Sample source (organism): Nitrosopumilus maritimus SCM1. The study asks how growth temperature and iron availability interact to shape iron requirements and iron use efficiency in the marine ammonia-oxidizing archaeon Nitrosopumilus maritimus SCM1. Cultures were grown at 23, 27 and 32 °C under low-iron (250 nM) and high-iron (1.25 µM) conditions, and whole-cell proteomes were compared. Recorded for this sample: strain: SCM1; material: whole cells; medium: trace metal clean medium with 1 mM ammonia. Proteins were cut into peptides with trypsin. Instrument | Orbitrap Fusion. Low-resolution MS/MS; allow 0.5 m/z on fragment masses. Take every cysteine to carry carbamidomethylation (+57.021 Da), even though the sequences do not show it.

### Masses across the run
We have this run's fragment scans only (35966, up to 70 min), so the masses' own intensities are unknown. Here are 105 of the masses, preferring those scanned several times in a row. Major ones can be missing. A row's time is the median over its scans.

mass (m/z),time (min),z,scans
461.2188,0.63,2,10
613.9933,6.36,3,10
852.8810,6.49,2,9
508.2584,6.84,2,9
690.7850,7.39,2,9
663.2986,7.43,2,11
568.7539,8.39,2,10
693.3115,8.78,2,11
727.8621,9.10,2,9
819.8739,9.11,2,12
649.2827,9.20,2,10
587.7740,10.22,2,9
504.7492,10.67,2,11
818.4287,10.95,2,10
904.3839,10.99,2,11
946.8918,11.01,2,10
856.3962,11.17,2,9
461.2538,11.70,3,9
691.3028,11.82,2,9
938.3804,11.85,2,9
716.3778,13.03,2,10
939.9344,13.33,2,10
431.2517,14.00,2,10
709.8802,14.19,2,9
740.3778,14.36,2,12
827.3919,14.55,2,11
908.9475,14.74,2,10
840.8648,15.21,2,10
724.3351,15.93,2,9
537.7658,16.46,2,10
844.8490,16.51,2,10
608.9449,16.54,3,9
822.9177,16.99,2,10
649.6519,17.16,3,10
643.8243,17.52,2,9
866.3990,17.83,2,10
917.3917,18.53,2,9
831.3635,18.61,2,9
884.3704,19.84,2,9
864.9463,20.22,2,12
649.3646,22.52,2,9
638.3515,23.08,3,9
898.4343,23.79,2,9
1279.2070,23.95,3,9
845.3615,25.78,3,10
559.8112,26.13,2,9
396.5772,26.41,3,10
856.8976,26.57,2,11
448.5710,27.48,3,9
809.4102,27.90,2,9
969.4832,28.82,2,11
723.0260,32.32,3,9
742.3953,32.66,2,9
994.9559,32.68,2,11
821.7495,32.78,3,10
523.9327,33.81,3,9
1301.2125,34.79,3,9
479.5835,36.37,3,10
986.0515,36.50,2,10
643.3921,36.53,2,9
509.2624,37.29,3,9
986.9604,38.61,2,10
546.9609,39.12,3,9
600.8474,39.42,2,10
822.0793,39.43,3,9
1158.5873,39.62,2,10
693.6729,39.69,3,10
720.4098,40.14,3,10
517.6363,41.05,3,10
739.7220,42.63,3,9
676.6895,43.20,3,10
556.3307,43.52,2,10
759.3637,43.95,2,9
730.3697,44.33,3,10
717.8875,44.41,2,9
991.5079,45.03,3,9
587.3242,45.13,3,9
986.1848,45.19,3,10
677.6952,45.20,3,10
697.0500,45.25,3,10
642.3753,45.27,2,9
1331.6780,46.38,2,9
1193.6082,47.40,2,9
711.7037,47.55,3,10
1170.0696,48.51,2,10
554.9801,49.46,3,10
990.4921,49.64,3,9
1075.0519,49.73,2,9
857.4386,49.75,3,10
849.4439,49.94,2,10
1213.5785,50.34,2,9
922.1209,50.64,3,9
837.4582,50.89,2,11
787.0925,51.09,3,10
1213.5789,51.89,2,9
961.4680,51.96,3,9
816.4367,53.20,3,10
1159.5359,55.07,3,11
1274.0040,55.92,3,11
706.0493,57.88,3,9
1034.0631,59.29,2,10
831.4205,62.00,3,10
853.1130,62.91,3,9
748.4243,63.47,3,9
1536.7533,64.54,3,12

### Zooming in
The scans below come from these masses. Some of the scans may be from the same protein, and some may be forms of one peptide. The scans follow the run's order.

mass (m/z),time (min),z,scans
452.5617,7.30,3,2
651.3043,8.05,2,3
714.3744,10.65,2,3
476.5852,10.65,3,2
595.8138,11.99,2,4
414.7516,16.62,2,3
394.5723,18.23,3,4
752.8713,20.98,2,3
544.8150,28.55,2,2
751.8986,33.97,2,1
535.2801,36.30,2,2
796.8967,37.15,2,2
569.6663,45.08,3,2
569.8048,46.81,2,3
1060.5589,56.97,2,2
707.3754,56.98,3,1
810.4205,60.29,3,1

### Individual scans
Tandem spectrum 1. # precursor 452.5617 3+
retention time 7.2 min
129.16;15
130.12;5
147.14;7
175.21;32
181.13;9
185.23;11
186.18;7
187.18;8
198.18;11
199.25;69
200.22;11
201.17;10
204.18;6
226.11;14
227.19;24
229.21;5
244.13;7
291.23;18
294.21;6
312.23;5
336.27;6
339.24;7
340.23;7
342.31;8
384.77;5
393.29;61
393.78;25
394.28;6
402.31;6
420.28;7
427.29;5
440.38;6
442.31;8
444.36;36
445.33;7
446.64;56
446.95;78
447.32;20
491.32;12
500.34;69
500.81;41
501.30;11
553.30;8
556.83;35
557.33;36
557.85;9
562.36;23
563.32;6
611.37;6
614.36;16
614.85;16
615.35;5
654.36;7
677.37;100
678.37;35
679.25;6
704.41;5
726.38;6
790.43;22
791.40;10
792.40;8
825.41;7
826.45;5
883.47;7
Peptide: QDLVDNARPGDR
Probability: 99%
Protein: DNA helicase (Nmar_0242, A9A310)
Peak identities: 175.21 = y1 | 444.36 = y4 | 336.27 = y6++ | 393.29 = y7++ | 500.34 = y9++ | 556.83 = y10++ | 614.36 = y11++ | 244.13 = b2 | 427.29 = y4-NH3 | 491.32 = y9-H2O++ | 226.11 = b2-H2O | 227.19 = b2-NH3 | 339.24 = b3-H2O | 340.23 = b3-NH3 | 553.30 = b5-H2O | 446.95 = precursor-H2O+++ | 445.33 = y4 13C

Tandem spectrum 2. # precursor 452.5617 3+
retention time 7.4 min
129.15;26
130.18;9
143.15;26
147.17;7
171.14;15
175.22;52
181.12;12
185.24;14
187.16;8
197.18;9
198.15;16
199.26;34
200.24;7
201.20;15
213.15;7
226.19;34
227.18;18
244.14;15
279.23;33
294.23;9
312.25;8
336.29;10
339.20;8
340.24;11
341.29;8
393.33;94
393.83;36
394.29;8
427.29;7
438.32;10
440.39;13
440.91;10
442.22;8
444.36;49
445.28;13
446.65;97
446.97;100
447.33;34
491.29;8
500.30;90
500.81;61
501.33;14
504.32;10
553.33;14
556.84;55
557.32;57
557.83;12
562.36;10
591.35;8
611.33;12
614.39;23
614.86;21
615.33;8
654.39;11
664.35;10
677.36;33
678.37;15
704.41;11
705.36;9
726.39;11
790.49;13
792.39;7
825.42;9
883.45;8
The same precursor as scan 1 and at about the same time. The peaks in common include scan 1's b2, y1, y4, y6++, y7++, y9++, y10++ and y11++.
Peptide: QDLVDNARPGDR
Probability: 99%
Protein: DNA helicase (Nmar_0242, A9A310)
Peak identities: 175.22 = y1 | 444.36 = y4 | 336.29 = y6++ | 393.33 = y7++ | 500.30 = y9++ | 556.84 = y10++ | 614.39 = y11++ | 244.14 = b2 | 591.35 = b11++ | 427.29 = y4-NH3 | 883.45 = y8-NH3 | 226.19 = b2-H2O | 339.20 = b3-H2O | 340.24 = b3-NH3 | 438.32 = b4-H2O | 553.33 = b5-H2O | 446.97 = precursor-H2O+++ | 445.28 = y4 13C

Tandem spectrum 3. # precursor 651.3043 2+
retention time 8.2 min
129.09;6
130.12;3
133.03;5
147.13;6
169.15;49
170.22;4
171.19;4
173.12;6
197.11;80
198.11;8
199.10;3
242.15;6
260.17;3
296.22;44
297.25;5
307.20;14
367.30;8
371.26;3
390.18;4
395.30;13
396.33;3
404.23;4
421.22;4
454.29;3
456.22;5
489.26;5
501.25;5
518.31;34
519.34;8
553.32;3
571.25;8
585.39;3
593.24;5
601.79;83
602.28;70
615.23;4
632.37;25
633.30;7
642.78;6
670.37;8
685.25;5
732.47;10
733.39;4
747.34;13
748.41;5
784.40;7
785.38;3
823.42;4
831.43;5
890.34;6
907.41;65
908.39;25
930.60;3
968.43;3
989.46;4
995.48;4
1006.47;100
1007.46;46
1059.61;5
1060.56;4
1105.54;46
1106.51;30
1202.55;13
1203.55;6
Peptide: VPVVCDNPNCK
Probability: 99%
Protein: DNA helicase (Nmar_0242, A9A310)
Peak identities: 147.13 = y1 | 307.20 = y2 | 421.22 = y3 | 518.31 = y4 | 632.37 = y5 | 747.34 = y6 | 907.41 = y7 | 454.29 = y7++ | 1006.47 = y8 | 1105.54 = y9 | 553.32 = y9++ | 1202.55 = y10 | 601.79 = y10++ | 197.11 = b2 | 296.22 = b3 | 395.30 = b4 | 670.37 = b6 | 784.40 = b7 | 995.48 = b9 | 129.09 = y1-H2O | 404.23 = y3-NH3 | 501.25 = y4-NH3 | 615.23 = y5-NH3 | 890.34 = y7-NH3 | 989.46 = y8-NH3 | 169.15 = a2 | 367.30 = a4 | 396.33 = b4 13C | 519.34 = y4 13C | 633.30 = y5 13C | 748.41 = y6 13C | 785.38 = b7 13C | 908.39 = y7 13C | 1007.46 = y8 13C | 1106.51 = y9 13C | 1203.55 = y10 13C

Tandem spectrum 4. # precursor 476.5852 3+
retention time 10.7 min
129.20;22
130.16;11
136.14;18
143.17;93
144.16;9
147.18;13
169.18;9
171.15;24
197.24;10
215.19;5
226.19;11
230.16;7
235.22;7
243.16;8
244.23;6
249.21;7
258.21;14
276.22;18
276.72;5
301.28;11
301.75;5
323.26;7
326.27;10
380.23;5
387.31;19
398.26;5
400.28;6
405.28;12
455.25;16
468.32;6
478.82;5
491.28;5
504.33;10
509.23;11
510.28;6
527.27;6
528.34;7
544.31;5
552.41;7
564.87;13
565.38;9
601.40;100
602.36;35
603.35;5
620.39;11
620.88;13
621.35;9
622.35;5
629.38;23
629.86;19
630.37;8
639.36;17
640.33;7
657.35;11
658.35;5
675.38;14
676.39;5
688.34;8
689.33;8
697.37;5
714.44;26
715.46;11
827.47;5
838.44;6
Peptide: GLEGDNKIPVEEK
Probability: 99%
Protein: DNA helicase (Nmar_0242, A9A310)
Peak identities: 147.18 = y1 | 276.22 = y2 | 405.28 = y3 | 504.33 = y4 | 601.40 = y5 | 301.28 = y5++ | 478.82 = y8++ | 564.87 = y10++ | 629.38 = y11++ | 171.15 = b2 | 827.47 = b8 | 129.20 = y1-H2O | 258.21 = y2-H2O | 620.39 = y11-H2O++ | 143.17 = a2 | 714.44 = y6 or b7 | 602.36 = y5 13C

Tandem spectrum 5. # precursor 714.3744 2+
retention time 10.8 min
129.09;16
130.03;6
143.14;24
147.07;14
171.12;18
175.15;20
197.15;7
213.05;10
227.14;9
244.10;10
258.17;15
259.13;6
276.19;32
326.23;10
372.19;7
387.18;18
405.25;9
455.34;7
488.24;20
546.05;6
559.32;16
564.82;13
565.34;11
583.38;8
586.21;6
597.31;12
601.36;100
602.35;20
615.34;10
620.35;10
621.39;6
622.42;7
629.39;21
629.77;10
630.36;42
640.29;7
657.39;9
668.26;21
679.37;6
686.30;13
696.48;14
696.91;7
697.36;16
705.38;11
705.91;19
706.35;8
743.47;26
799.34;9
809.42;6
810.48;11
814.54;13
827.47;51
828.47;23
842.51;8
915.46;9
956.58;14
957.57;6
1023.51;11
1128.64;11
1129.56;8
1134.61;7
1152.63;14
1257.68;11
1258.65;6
The same neutral mass as scan 4, in a different charge state and at about the same time. Shared peaks include that scan's b2, b8, y1, y2, y3, y5, y10++ and y11++.
Peptide: GLEGDNKIPVEEK
Probability: 99%
Protein: DNA helicase (Nmar_0242, A9A310)
Peak identities: 147.07 = y1 | 276.19 = y2 | 405.25 = y3 | 601.36 = y5 | 842.51 = y7 | 956.58 = y8 | 1128.64 = y10 | 564.82 = y10++ | 1257.68 = y11 | 629.39 = y11++ | 171.12 = b2 | 586.21 = b6 | 827.47 = b8 | 1023.51 = b10 | 1152.63 = b11 | 129.09 = y1-H2O | 258.17 = y2-H2O | 387.18 = y3-H2O | 583.38 = y5-H2O | 809.42 = b8-H2O | 810.48 = b8-NH3 | 1134.61 = b11-H2O | 143.14 = a2 | 696.48 = y6-H2O or b7-H2O | 697.36 = b7-NH3 or y6-NH3 | 705.38 = precursor-H2O++ | 602.35 = y5 13C | 828.47 = b8 13C | 957.57 = y8 13C | 1129.56 = y10 13C | 1258.65 = y11 13C

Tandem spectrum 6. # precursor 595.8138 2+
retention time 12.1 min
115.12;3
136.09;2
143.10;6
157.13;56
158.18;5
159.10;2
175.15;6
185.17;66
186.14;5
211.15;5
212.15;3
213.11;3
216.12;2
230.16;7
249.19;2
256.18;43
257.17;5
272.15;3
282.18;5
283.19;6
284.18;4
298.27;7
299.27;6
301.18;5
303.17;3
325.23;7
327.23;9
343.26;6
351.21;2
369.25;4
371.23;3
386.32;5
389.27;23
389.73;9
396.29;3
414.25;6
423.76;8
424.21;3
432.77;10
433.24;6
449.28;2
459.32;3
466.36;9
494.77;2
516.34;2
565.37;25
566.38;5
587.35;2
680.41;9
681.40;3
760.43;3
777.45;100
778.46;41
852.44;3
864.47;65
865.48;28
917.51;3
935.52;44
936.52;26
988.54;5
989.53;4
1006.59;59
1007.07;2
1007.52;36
Peptide: ALAASPDVYQR
Probability: 99%
Protein: DNA helicase (Nmar_0242, A9A310)
Peak identities: 175.15 = y1 | 303.17 = y2 | 466.36 = y3 | 565.37 = y4 | 680.41 = y5 | 777.45 = y6 | 389.27 = y6++ | 864.47 = y7 | 432.77 = y7++ | 935.52 = y8 | 1006.59 = y9 | 185.17 = b2 | 256.18 = b3 | 327.23 = b4 | 414.25 = b5 | 449.28 = y3-NH3 | 760.43 = y6-NH3 | 917.51 = y8-H2O | 396.29 = b5-H2O | 386.32 = a5 | 157.13 = a2 or y1-H2O | 136.09 = imm Y | 566.38 = y4 13C | 681.40 = y5 13C | 778.46 = y6 13C | 865.48 = y7 13C | 936.52 = y8 13C

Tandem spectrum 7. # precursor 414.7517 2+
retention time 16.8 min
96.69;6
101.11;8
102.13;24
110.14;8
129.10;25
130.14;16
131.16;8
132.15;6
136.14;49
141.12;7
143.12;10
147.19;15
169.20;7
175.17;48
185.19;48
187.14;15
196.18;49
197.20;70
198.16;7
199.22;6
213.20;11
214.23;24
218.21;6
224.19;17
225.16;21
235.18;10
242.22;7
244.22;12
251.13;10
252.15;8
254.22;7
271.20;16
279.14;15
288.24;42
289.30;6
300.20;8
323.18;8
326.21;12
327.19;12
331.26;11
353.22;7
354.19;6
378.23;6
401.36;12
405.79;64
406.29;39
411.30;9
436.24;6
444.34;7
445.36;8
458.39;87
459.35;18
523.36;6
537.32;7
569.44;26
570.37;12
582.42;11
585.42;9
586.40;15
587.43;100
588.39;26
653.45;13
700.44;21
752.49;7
Peptide: QLEGIIR
Probability: 99%
Protein: DNA helicase (Nmar_0242, A9A310)
Peak identities: 175.17 = y1 | 288.24 = y2 | 401.36 = y3 | 458.39 = y4 | 587.43 = y5 | 700.44 = y6 | 242.22 = b2 | 271.20 = y2-NH3 | 224.19 = b2-H2O | 225.16 = b2-NH3 | 353.22 = b3-H2O | 411.30 = b4-NH3 | 523.36 = b5-H2O | 101.11 = a1 | 214.23 = a2 | 405.79 = precursor-H2O++ | 459.35 = y4 13C | 588.39 = y5 13C

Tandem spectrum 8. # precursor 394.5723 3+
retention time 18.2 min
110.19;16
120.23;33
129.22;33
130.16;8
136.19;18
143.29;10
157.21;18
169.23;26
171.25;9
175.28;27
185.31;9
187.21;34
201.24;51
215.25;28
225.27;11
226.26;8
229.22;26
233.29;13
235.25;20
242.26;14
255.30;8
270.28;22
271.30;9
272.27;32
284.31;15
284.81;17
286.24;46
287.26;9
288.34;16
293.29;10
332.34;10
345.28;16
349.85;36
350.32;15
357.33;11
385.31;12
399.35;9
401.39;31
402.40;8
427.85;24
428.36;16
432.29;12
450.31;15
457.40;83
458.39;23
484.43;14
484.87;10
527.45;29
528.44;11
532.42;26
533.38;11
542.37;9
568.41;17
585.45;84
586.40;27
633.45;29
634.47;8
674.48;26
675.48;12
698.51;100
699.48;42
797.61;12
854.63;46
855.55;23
Peptide: VDLGVLQGKPR
Probability: 99%
Protein: DNA helicase (Nmar_0242, A9A310)
Peak identities: 175.28 = y1 | 272.27 = y2 | 457.40 = y4 | 229.22 = y4++ | 585.45 = y5 | 293.29 = y5++ | 698.51 = y6 | 349.85 = y6++ | 797.61 = y7 | 399.35 = y7++ | 854.63 = y8 | 427.85 = y8++ | 215.25 = b2 | 385.31 = b4 | 157.21 = y1-H2O | 255.30 = y2-NH3 | 568.41 = y5-NH3 | 187.21 = a2 | 357.33 = a4 | 484.43 = b5 or y9++ | 458.39 = y4 13C | 586.40 = y5 13C | 699.48 = y6 13C | 855.55 = y8 13C

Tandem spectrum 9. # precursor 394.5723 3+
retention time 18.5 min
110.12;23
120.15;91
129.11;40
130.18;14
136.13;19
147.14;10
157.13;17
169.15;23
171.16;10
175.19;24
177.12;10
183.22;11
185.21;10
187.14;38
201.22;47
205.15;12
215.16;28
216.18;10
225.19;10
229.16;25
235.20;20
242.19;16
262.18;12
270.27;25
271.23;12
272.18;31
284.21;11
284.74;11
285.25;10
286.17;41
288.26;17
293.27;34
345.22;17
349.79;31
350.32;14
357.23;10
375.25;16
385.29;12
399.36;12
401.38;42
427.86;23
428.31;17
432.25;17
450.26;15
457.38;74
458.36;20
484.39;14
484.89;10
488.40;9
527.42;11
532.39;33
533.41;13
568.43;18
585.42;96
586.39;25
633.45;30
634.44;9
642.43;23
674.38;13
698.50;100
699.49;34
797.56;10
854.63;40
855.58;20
Same precursor as scan 8 and at about the same time. Shared peaks include scan 8's y5, y5++, y6, y6++, y7, y7++, y8 and y8++.
Peptide: VDLGVLQGKPR
Probability: 99%
Protein: DNA helicase (Nmar_0242, A9A310)
Peak identities: 175.19 = y1 | 272.18 = y2 | 457.38 = y4 | 229.16 = y4++ | 585.42 = y5 | 293.27 = y5++ | 698.50 = y6 | 349.79 = y6++ | 797.56 = y7 | 399.36 = y7++ | 854.63 = y8 | 427.86 = y8++ | 215.16 = b2 | 385.29 = b4 | 157.13 = y1-H2O | 187.14 = a2 | 357.23 = a4 | 484.39 = b5 or y9++ | 458.36 = y4 13C | 586.39 = y5 13C | 699.49 = y6 13C | 855.58 = y8 13C

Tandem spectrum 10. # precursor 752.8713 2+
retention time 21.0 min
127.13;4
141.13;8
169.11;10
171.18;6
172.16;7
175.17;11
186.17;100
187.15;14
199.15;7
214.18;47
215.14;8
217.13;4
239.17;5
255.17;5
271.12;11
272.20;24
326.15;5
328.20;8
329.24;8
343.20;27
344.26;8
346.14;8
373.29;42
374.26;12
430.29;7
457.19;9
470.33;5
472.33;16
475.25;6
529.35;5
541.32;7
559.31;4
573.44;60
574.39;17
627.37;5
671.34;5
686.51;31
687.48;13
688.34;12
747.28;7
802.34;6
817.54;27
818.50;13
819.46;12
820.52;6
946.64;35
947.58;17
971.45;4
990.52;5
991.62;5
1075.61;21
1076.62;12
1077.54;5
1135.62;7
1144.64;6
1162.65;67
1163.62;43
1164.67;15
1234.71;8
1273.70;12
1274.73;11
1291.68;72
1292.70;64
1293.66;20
Peptide: NVESEEMITVTPR
Probability: 99%
Protein: DNA helicase (Nmar_0242, A9A310)
Peak identities: 175.17 = y1 | 272.20 = y2 | 373.29 = y3 | 472.33 = y4 | 573.44 = y5 | 686.51 = y6 | 817.54 = y7 | 946.64 = y8 | 1075.61 = y9 | 1162.65 = y10 | 1291.68 = y11 | 214.18 = b2 | 343.20 = b3 | 430.29 = b4 | 559.31 = b5 | 688.34 = b6 | 255.17 = y2-NH3 | 529.35 = y9-H2O++ | 1144.64 = y10-H2O | 1273.70 = y11-H2O | 326.15 = b3-NH3 | 541.32 = b5-H2O | 671.34 = b6-NH3 | 802.34 = b7-NH3 | 186.17 = a2 | 374.26 = y3 13C | 574.39 = y5 13C | 687.48 = y6 13C | 818.50 = y7 13C | 947.58 = y8 13C | 1076.62 = y9 13C | 1163.62 = y10 13C | 1274.73 = y11-H2O 13C | 1292.70 = y11 13C

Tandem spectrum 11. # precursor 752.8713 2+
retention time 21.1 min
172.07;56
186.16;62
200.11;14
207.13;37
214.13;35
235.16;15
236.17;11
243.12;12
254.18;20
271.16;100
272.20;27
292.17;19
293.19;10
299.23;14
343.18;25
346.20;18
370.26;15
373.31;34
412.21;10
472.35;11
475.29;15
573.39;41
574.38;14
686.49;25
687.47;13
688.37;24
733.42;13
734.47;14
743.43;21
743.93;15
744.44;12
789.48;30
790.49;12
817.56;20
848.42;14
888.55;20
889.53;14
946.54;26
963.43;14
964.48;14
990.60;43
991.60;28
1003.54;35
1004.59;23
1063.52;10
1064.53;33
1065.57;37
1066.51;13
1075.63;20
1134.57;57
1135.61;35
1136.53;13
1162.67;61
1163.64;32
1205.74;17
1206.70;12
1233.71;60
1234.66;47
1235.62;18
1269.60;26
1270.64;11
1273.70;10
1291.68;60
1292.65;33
The same precursor as scan 10 and at about the same time. Shared peaks include scan 10's y4, y5, y6, y7, y8, y9, y10 and y11.
Peptide: NVESEEMITVTPR
Probability: 99%
Protein: DNA helicase (Nmar_0242, A9A310)
Peak identities: 272.20 = y2 | 373.31 = y3 | 472.35 = y4 | 573.39 = y5 | 686.49 = y6 | 817.56 = y7 | 946.54 = y8 | 1075.63 = y9 | 1162.67 = y10 | 1291.68 = y11 | 214.13 = b2 | 343.18 = b3 | 688.37 = b6 | 1233.71 = b11 | 254.18 = y2-H2O | 1273.70 = y11-H2O | 412.21 = b4-H2O | 186.16 = a2 | 743.93 = precursor-H2O++ | 574.38 = y5 13C | 687.47 = y6 13C | 1163.64 = y10 13C | 1234.66 = b11 13C | 1292.65 = y11 13C

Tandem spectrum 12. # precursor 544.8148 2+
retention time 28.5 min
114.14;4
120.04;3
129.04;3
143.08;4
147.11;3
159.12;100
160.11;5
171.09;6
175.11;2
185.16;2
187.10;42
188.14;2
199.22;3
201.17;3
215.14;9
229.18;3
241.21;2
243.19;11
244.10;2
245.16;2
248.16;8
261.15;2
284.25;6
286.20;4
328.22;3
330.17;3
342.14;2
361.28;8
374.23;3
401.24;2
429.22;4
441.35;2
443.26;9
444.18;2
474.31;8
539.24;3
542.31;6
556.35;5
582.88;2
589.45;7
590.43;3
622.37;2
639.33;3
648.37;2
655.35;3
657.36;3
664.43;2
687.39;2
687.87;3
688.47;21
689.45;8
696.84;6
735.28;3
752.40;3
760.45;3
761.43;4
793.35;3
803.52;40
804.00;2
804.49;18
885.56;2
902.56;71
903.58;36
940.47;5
Peptide: SVVDVDLLTK
Probability: 99%
Protein: DNA helicase (Nmar_0242, A9A310)
Peak identities: 147.11 = y1 | 248.16 = y2 | 361.28 = y3 | 474.31 = y4 | 589.45 = y5 | 688.47 = y6 | 803.52 = y7 | 902.56 = y8 | 187.10 = b2 | 286.20 = b3 | 401.24 = b4 | 885.56 = y8-NH3 | 159.12 = a2 | 443.26 = y8-H2O++ or y8-NH3++ | 590.43 = y5 13C | 689.45 = y6 13C | 903.58 = y8 13C

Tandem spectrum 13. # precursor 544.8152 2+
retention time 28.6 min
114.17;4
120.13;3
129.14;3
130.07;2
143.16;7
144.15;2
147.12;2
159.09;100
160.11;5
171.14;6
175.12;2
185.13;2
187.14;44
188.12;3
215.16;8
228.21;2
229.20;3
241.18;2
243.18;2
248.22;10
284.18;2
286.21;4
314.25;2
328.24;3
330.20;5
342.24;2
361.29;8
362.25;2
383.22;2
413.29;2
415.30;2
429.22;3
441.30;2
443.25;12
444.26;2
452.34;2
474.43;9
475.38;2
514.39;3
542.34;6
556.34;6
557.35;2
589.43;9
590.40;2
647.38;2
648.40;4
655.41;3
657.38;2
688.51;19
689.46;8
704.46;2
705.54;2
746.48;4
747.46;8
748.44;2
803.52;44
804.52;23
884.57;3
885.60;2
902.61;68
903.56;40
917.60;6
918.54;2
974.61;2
The same precursor as scan 12 and at about the same time. Recurring here: that scan's y1, y2, y3, y4, y5, y6, y7 and y8.
Peptide: SVVDVDLLTK
Probability: 99%
Protein: DNA helicase (Nmar_0242, A9A310)
Peak identities: 147.12 = y1 | 248.22 = y2 | 361.29 = y3 | 474.43 = y4 | 589.43 = y5 | 688.51 = y6 | 803.52 = y7 | 902.61 = y8 | 187.14 = b2 | 286.21 = b3 | 129.14 = y1-H2O | 884.57 = y8-H2O | 383.22 = b4-H2O | 159.09 = a2 | 362.25 = y3 13C | 475.38 = y4 13C | 590.40 = y5 13C | 689.46 = y6 13C | 804.52 = y7 13C | 903.56 = y8 13C

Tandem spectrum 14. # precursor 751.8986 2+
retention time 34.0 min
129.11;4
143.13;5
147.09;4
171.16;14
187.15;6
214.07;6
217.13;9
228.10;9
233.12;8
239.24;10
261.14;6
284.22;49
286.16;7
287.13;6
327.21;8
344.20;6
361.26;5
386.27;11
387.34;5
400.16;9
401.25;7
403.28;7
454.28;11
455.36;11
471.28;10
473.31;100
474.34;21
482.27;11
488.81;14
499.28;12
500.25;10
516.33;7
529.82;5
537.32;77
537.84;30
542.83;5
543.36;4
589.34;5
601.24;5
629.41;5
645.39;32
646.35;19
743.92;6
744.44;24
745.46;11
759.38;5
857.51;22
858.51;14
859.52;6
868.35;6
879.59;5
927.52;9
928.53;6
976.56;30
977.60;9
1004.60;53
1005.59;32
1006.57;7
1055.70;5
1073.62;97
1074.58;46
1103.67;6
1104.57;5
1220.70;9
Peptide: GDINVFLVGDPGTAK
Probability: 99%
Protein: DNA helicase (Nmar_0242, A9A310)
Peak identities: 147.09 = y1 | 473.31 = y5 | 645.39 = y7 | 744.44 = y8 | 857.51 = y9 | 1004.60 = y10 | 1103.67 = y11 | 286.16 = b3 | 400.16 = b4 | 499.28 = b5 | 646.35 = b6 | 759.38 = b7 | 858.51 = b8 | 129.11 = y1-H2O | 455.36 = y5-H2O | 543.36 = y11-H2O++ | 482.27 = b5-NH3 | 629.41 = b6-NH3 | 471.28 = a5 | 474.34 = y5 13C | 745.46 = y8 13C | 859.52 = b8 13C | 1005.59 = y10 13C | 1104.57 = y11 13C

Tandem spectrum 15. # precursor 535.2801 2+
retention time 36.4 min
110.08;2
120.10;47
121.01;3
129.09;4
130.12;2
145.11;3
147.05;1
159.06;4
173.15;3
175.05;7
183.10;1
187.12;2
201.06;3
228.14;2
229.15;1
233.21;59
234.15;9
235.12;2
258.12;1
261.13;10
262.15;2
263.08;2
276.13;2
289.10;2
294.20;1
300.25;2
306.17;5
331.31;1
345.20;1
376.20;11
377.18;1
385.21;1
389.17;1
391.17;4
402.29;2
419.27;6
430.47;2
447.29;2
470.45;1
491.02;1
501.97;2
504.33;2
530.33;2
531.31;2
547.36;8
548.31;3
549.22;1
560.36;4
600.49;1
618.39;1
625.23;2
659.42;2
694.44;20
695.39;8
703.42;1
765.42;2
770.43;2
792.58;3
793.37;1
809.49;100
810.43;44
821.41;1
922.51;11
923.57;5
Peptide: FIDFQIMR
Probability: 99%
Protein: DNA helicase (Nmar_0242, A9A310)
Peak identities: 175.05 = y1 | 306.17 = y2 | 419.27 = y3 | 547.36 = y4 | 694.44 = y5 | 809.49 = y6 | 922.51 = y7 | 261.13 = b2 | 376.20 = b3 | 233.21 = a2 | 377.18 = b3 13C | 548.31 = y4 13C | 695.39 = y5 13C | 810.43 = y6 13C | 923.57 = y7 13C

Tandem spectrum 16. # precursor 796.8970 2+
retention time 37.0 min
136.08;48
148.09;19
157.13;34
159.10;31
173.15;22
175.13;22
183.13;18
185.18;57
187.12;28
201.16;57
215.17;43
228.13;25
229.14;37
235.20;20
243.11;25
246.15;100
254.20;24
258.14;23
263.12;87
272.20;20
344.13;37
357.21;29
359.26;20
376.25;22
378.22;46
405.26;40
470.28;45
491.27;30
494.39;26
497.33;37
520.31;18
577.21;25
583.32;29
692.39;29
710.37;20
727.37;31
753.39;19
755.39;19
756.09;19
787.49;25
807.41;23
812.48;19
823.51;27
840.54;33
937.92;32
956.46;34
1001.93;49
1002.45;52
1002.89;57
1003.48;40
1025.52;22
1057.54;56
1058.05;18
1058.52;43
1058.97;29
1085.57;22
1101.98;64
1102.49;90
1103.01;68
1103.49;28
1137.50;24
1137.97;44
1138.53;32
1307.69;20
Peptide: INNQISGIYVDLDE
Probability: 99%
Protein: Uncharacterized protein (Nmar_1195, A9A5T6)
Peak identities: 148.09 = y1 | 263.12 = y2 | 376.25 = y3 | 491.27 = y4 | 753.39 = y6 | 228.13 = b2 | 470.28 = b4 | 583.32 = b5 | 727.37 = b7 | 840.54 = b8 | 1102.49 = b10 | 710.37 = b7-NH3 | 823.51 = b8-NH3 | 1085.57 = b10-NH3 | 812.48 = a8 | 136.08 = imm Y

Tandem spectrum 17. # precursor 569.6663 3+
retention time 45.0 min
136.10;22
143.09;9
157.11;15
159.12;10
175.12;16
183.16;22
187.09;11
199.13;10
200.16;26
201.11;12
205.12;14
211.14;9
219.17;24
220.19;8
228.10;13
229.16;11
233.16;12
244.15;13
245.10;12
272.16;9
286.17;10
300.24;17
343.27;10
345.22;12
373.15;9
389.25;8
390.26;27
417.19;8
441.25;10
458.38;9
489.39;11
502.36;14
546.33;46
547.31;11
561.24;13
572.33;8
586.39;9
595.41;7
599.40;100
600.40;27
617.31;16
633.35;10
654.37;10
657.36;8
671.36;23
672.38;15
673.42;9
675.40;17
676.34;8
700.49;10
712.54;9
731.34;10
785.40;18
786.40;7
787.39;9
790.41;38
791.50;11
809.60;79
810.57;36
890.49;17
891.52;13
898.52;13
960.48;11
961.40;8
Peptide: NITENVNLPIPLLTR
Probability: 99%
Protein: DNA helicase (Nmar_0242, A9A310)
Peak identities: 175.12 = y1 | 389.25 = y3 | 502.36 = y4 | 599.40 = y5 | 300.24 = y5++ | 712.54 = y6 | 809.60 = y7 | 228.10 = b2 | 458.38 = b4 | 572.33 = b5 | 671.36 = b6 | 785.40 = b7 | 898.52 = b8 | 157.11 = y1-H2O | 211.14 = b2-NH3 | 654.37 = b6-NH3 | 489.39 = b9-H2O++ | 200.16 = a2 | 600.40 = y5 13C | 786.40 = b7 13C | 810.57 = y7 13C

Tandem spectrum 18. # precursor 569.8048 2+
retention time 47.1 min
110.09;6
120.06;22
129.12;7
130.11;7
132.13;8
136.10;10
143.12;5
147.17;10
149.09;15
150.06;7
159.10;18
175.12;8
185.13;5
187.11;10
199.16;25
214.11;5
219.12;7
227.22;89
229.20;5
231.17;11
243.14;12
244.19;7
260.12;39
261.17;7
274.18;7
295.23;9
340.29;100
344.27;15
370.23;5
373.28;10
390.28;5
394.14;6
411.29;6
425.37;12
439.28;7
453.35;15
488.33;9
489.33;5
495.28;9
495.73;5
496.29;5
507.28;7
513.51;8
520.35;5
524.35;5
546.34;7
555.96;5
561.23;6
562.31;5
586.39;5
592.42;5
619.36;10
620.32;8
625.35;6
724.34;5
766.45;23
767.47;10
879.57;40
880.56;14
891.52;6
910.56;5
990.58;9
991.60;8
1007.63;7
Peptide: MQLFMDILK
Probability: 99%
Protein: DNA helicase (Nmar_0242, A9A310)
Peak identities: 147.17 = y1 | 488.33 = y4 | 619.36 = y5 | 766.45 = y6 | 879.57 = y7 | 1007.63 = y8 | 260.12 = b2 | 520.35 = b4 | 129.12 = y1-H2O | 130.11 = y1-NH3 | 990.58 = y8-NH3 | 495.28 = y8-H2O++ | 243.14 = b2-NH3 | 373.28 = y3 or b3 | 120.06 = imm F | 767.47 = y6 13C | 880.56 = y7 13C

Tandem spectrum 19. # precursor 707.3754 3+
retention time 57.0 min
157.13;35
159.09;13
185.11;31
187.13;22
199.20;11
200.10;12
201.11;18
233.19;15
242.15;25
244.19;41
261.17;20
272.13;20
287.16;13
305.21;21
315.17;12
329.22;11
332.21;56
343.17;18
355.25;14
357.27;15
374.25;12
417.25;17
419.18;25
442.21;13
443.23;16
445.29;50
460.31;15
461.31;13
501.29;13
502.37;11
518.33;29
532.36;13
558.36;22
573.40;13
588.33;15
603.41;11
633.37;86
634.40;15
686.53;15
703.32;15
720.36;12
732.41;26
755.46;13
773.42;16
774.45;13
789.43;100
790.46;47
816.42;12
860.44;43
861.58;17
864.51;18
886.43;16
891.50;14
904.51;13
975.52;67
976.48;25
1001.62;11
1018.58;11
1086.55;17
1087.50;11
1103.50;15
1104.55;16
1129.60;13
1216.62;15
Peptide: AIFLIQSMLQDAGVDVNTGK
Probability: 99%
Protein: DNA helicase (Nmar_0242, A9A310)
Peak identities: 305.21 = y3 | 419.18 = y4 | 518.33 = y5 | 633.37 = y6 | 732.41 = y7 | 789.43 = y8 | 860.44 = y9 | 975.52 = y10 | 1103.50 = y11 | 1216.62 = y12 | 185.11 = b2 | 332.21 = b3 | 445.29 = b4 | 558.36 = b5 | 686.53 = b6 | 904.51 = b8 | 573.40 = b10++ | 187.13 = y2-NH3 | 287.16 = y3-H2O | 501.29 = y5-NH3 | 1086.55 = y11-NH3 | 755.46 = b7-H2O | 157.13 = a2 | 634.40 = y6 13C | 790.46 = y8 13C | 861.58 = y9 13C | 976.48 = y10 13C | 1087.50 = y11-NH3 13C

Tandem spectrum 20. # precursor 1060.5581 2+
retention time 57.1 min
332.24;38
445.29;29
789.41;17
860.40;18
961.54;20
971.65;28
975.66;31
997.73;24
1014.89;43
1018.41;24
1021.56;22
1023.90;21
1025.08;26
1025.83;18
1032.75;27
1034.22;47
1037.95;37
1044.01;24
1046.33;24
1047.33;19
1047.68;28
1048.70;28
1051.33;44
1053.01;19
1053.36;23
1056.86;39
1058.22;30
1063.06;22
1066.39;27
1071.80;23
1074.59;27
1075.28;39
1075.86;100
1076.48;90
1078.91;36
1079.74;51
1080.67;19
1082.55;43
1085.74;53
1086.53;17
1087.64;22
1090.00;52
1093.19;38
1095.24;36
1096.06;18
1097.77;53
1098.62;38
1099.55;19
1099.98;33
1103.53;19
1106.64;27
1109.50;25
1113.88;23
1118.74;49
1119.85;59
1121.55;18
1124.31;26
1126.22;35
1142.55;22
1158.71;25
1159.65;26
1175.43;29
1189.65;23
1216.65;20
The same neutral mass as scan 19, in a different charge state and at about the same time. The peaks in common include that scan's b3, b4, y8, y9, y10, y11 and y12.
Peptide: AIFLIQSMLQDAGVDVNTGK
Probability: 90%
Protein: DNA helicase (Nmar_0242, A9A310)
Peak identities: 789.41 = y8 | 860.40 = y9 | 975.66 = y10 | 1103.53 = y11 | 1216.65 = y12 | 1025.08 = y19++ | 332.24 = b3 | 445.29 = b4 | 1051.33 = precursor-H2O++

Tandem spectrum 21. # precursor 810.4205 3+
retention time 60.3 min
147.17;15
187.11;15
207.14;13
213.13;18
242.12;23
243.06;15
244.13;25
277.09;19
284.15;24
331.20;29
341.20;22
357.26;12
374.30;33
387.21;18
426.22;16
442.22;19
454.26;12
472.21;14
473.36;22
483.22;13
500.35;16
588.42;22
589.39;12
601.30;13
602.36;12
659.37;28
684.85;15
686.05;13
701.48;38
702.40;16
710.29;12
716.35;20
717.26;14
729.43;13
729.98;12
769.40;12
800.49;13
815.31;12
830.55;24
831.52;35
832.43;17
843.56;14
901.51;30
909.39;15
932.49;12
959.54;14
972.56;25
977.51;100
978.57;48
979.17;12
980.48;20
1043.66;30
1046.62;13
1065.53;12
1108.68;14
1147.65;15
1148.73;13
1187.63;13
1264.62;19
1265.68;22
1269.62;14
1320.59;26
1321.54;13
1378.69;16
Peptide: no peptide assigned

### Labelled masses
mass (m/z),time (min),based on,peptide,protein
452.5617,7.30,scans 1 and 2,QDLVDNARPGDR,DNA helicase (A9A310)
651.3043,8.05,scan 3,VPVVCDNPNCK,DNA helicase (A9A310)
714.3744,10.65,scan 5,GLEGDNKIPVEEK,DNA helicase (A9A310)
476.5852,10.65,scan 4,GLEGDNKIPVEEK,DNA helicase (A9A310)
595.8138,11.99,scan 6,ALAASPDVYQR,DNA helicase (A9A310)
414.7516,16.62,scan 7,QLEGIIR,DNA helicase (A9A310)
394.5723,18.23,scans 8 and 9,VDLGVLQGKPR,DNA helicase (A9A310)
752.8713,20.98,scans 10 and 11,NVESEEMITVTPR,DNA helicase (A9A310)
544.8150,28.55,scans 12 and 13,SVVDVDLLTK,DNA helicase (A9A310)
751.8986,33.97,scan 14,GDINVFLVGDPGTAK,DNA helicase (A9A310)
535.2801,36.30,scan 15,FIDFQIMR,DNA helicase (A9A310)
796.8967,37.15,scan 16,INNQISGIYVDLDE,Uncharacterized protein (A9A5T6)
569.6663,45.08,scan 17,NITENVNLPIPLLTR,DNA helicase (A9A310)
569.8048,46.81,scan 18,MQLFMDILK,DNA helicase (A9A310)
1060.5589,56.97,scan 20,AIFLIQSMLQDAGVDVNTGK,DNA helicase (A9A310)
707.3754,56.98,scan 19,AIFLIQSMLQDAGVDVNTGK,DNA helicase (A9A310)
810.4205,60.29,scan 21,unassigned,-

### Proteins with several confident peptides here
- Scans 1, 2, 3, 4, 5, 6, 7, 8, 9, 10, 11, 12, 13, 14, 15, 17, 18, 19 and 20: 13 peptides of DNA helicase (Nmar_0242, A9A310). These scans cover residues 166-176, 189-196, 219-230, 293-303, 342-356, 468-482, 518-527, 556-575, 597-627 and 633-654 of its 695 residues.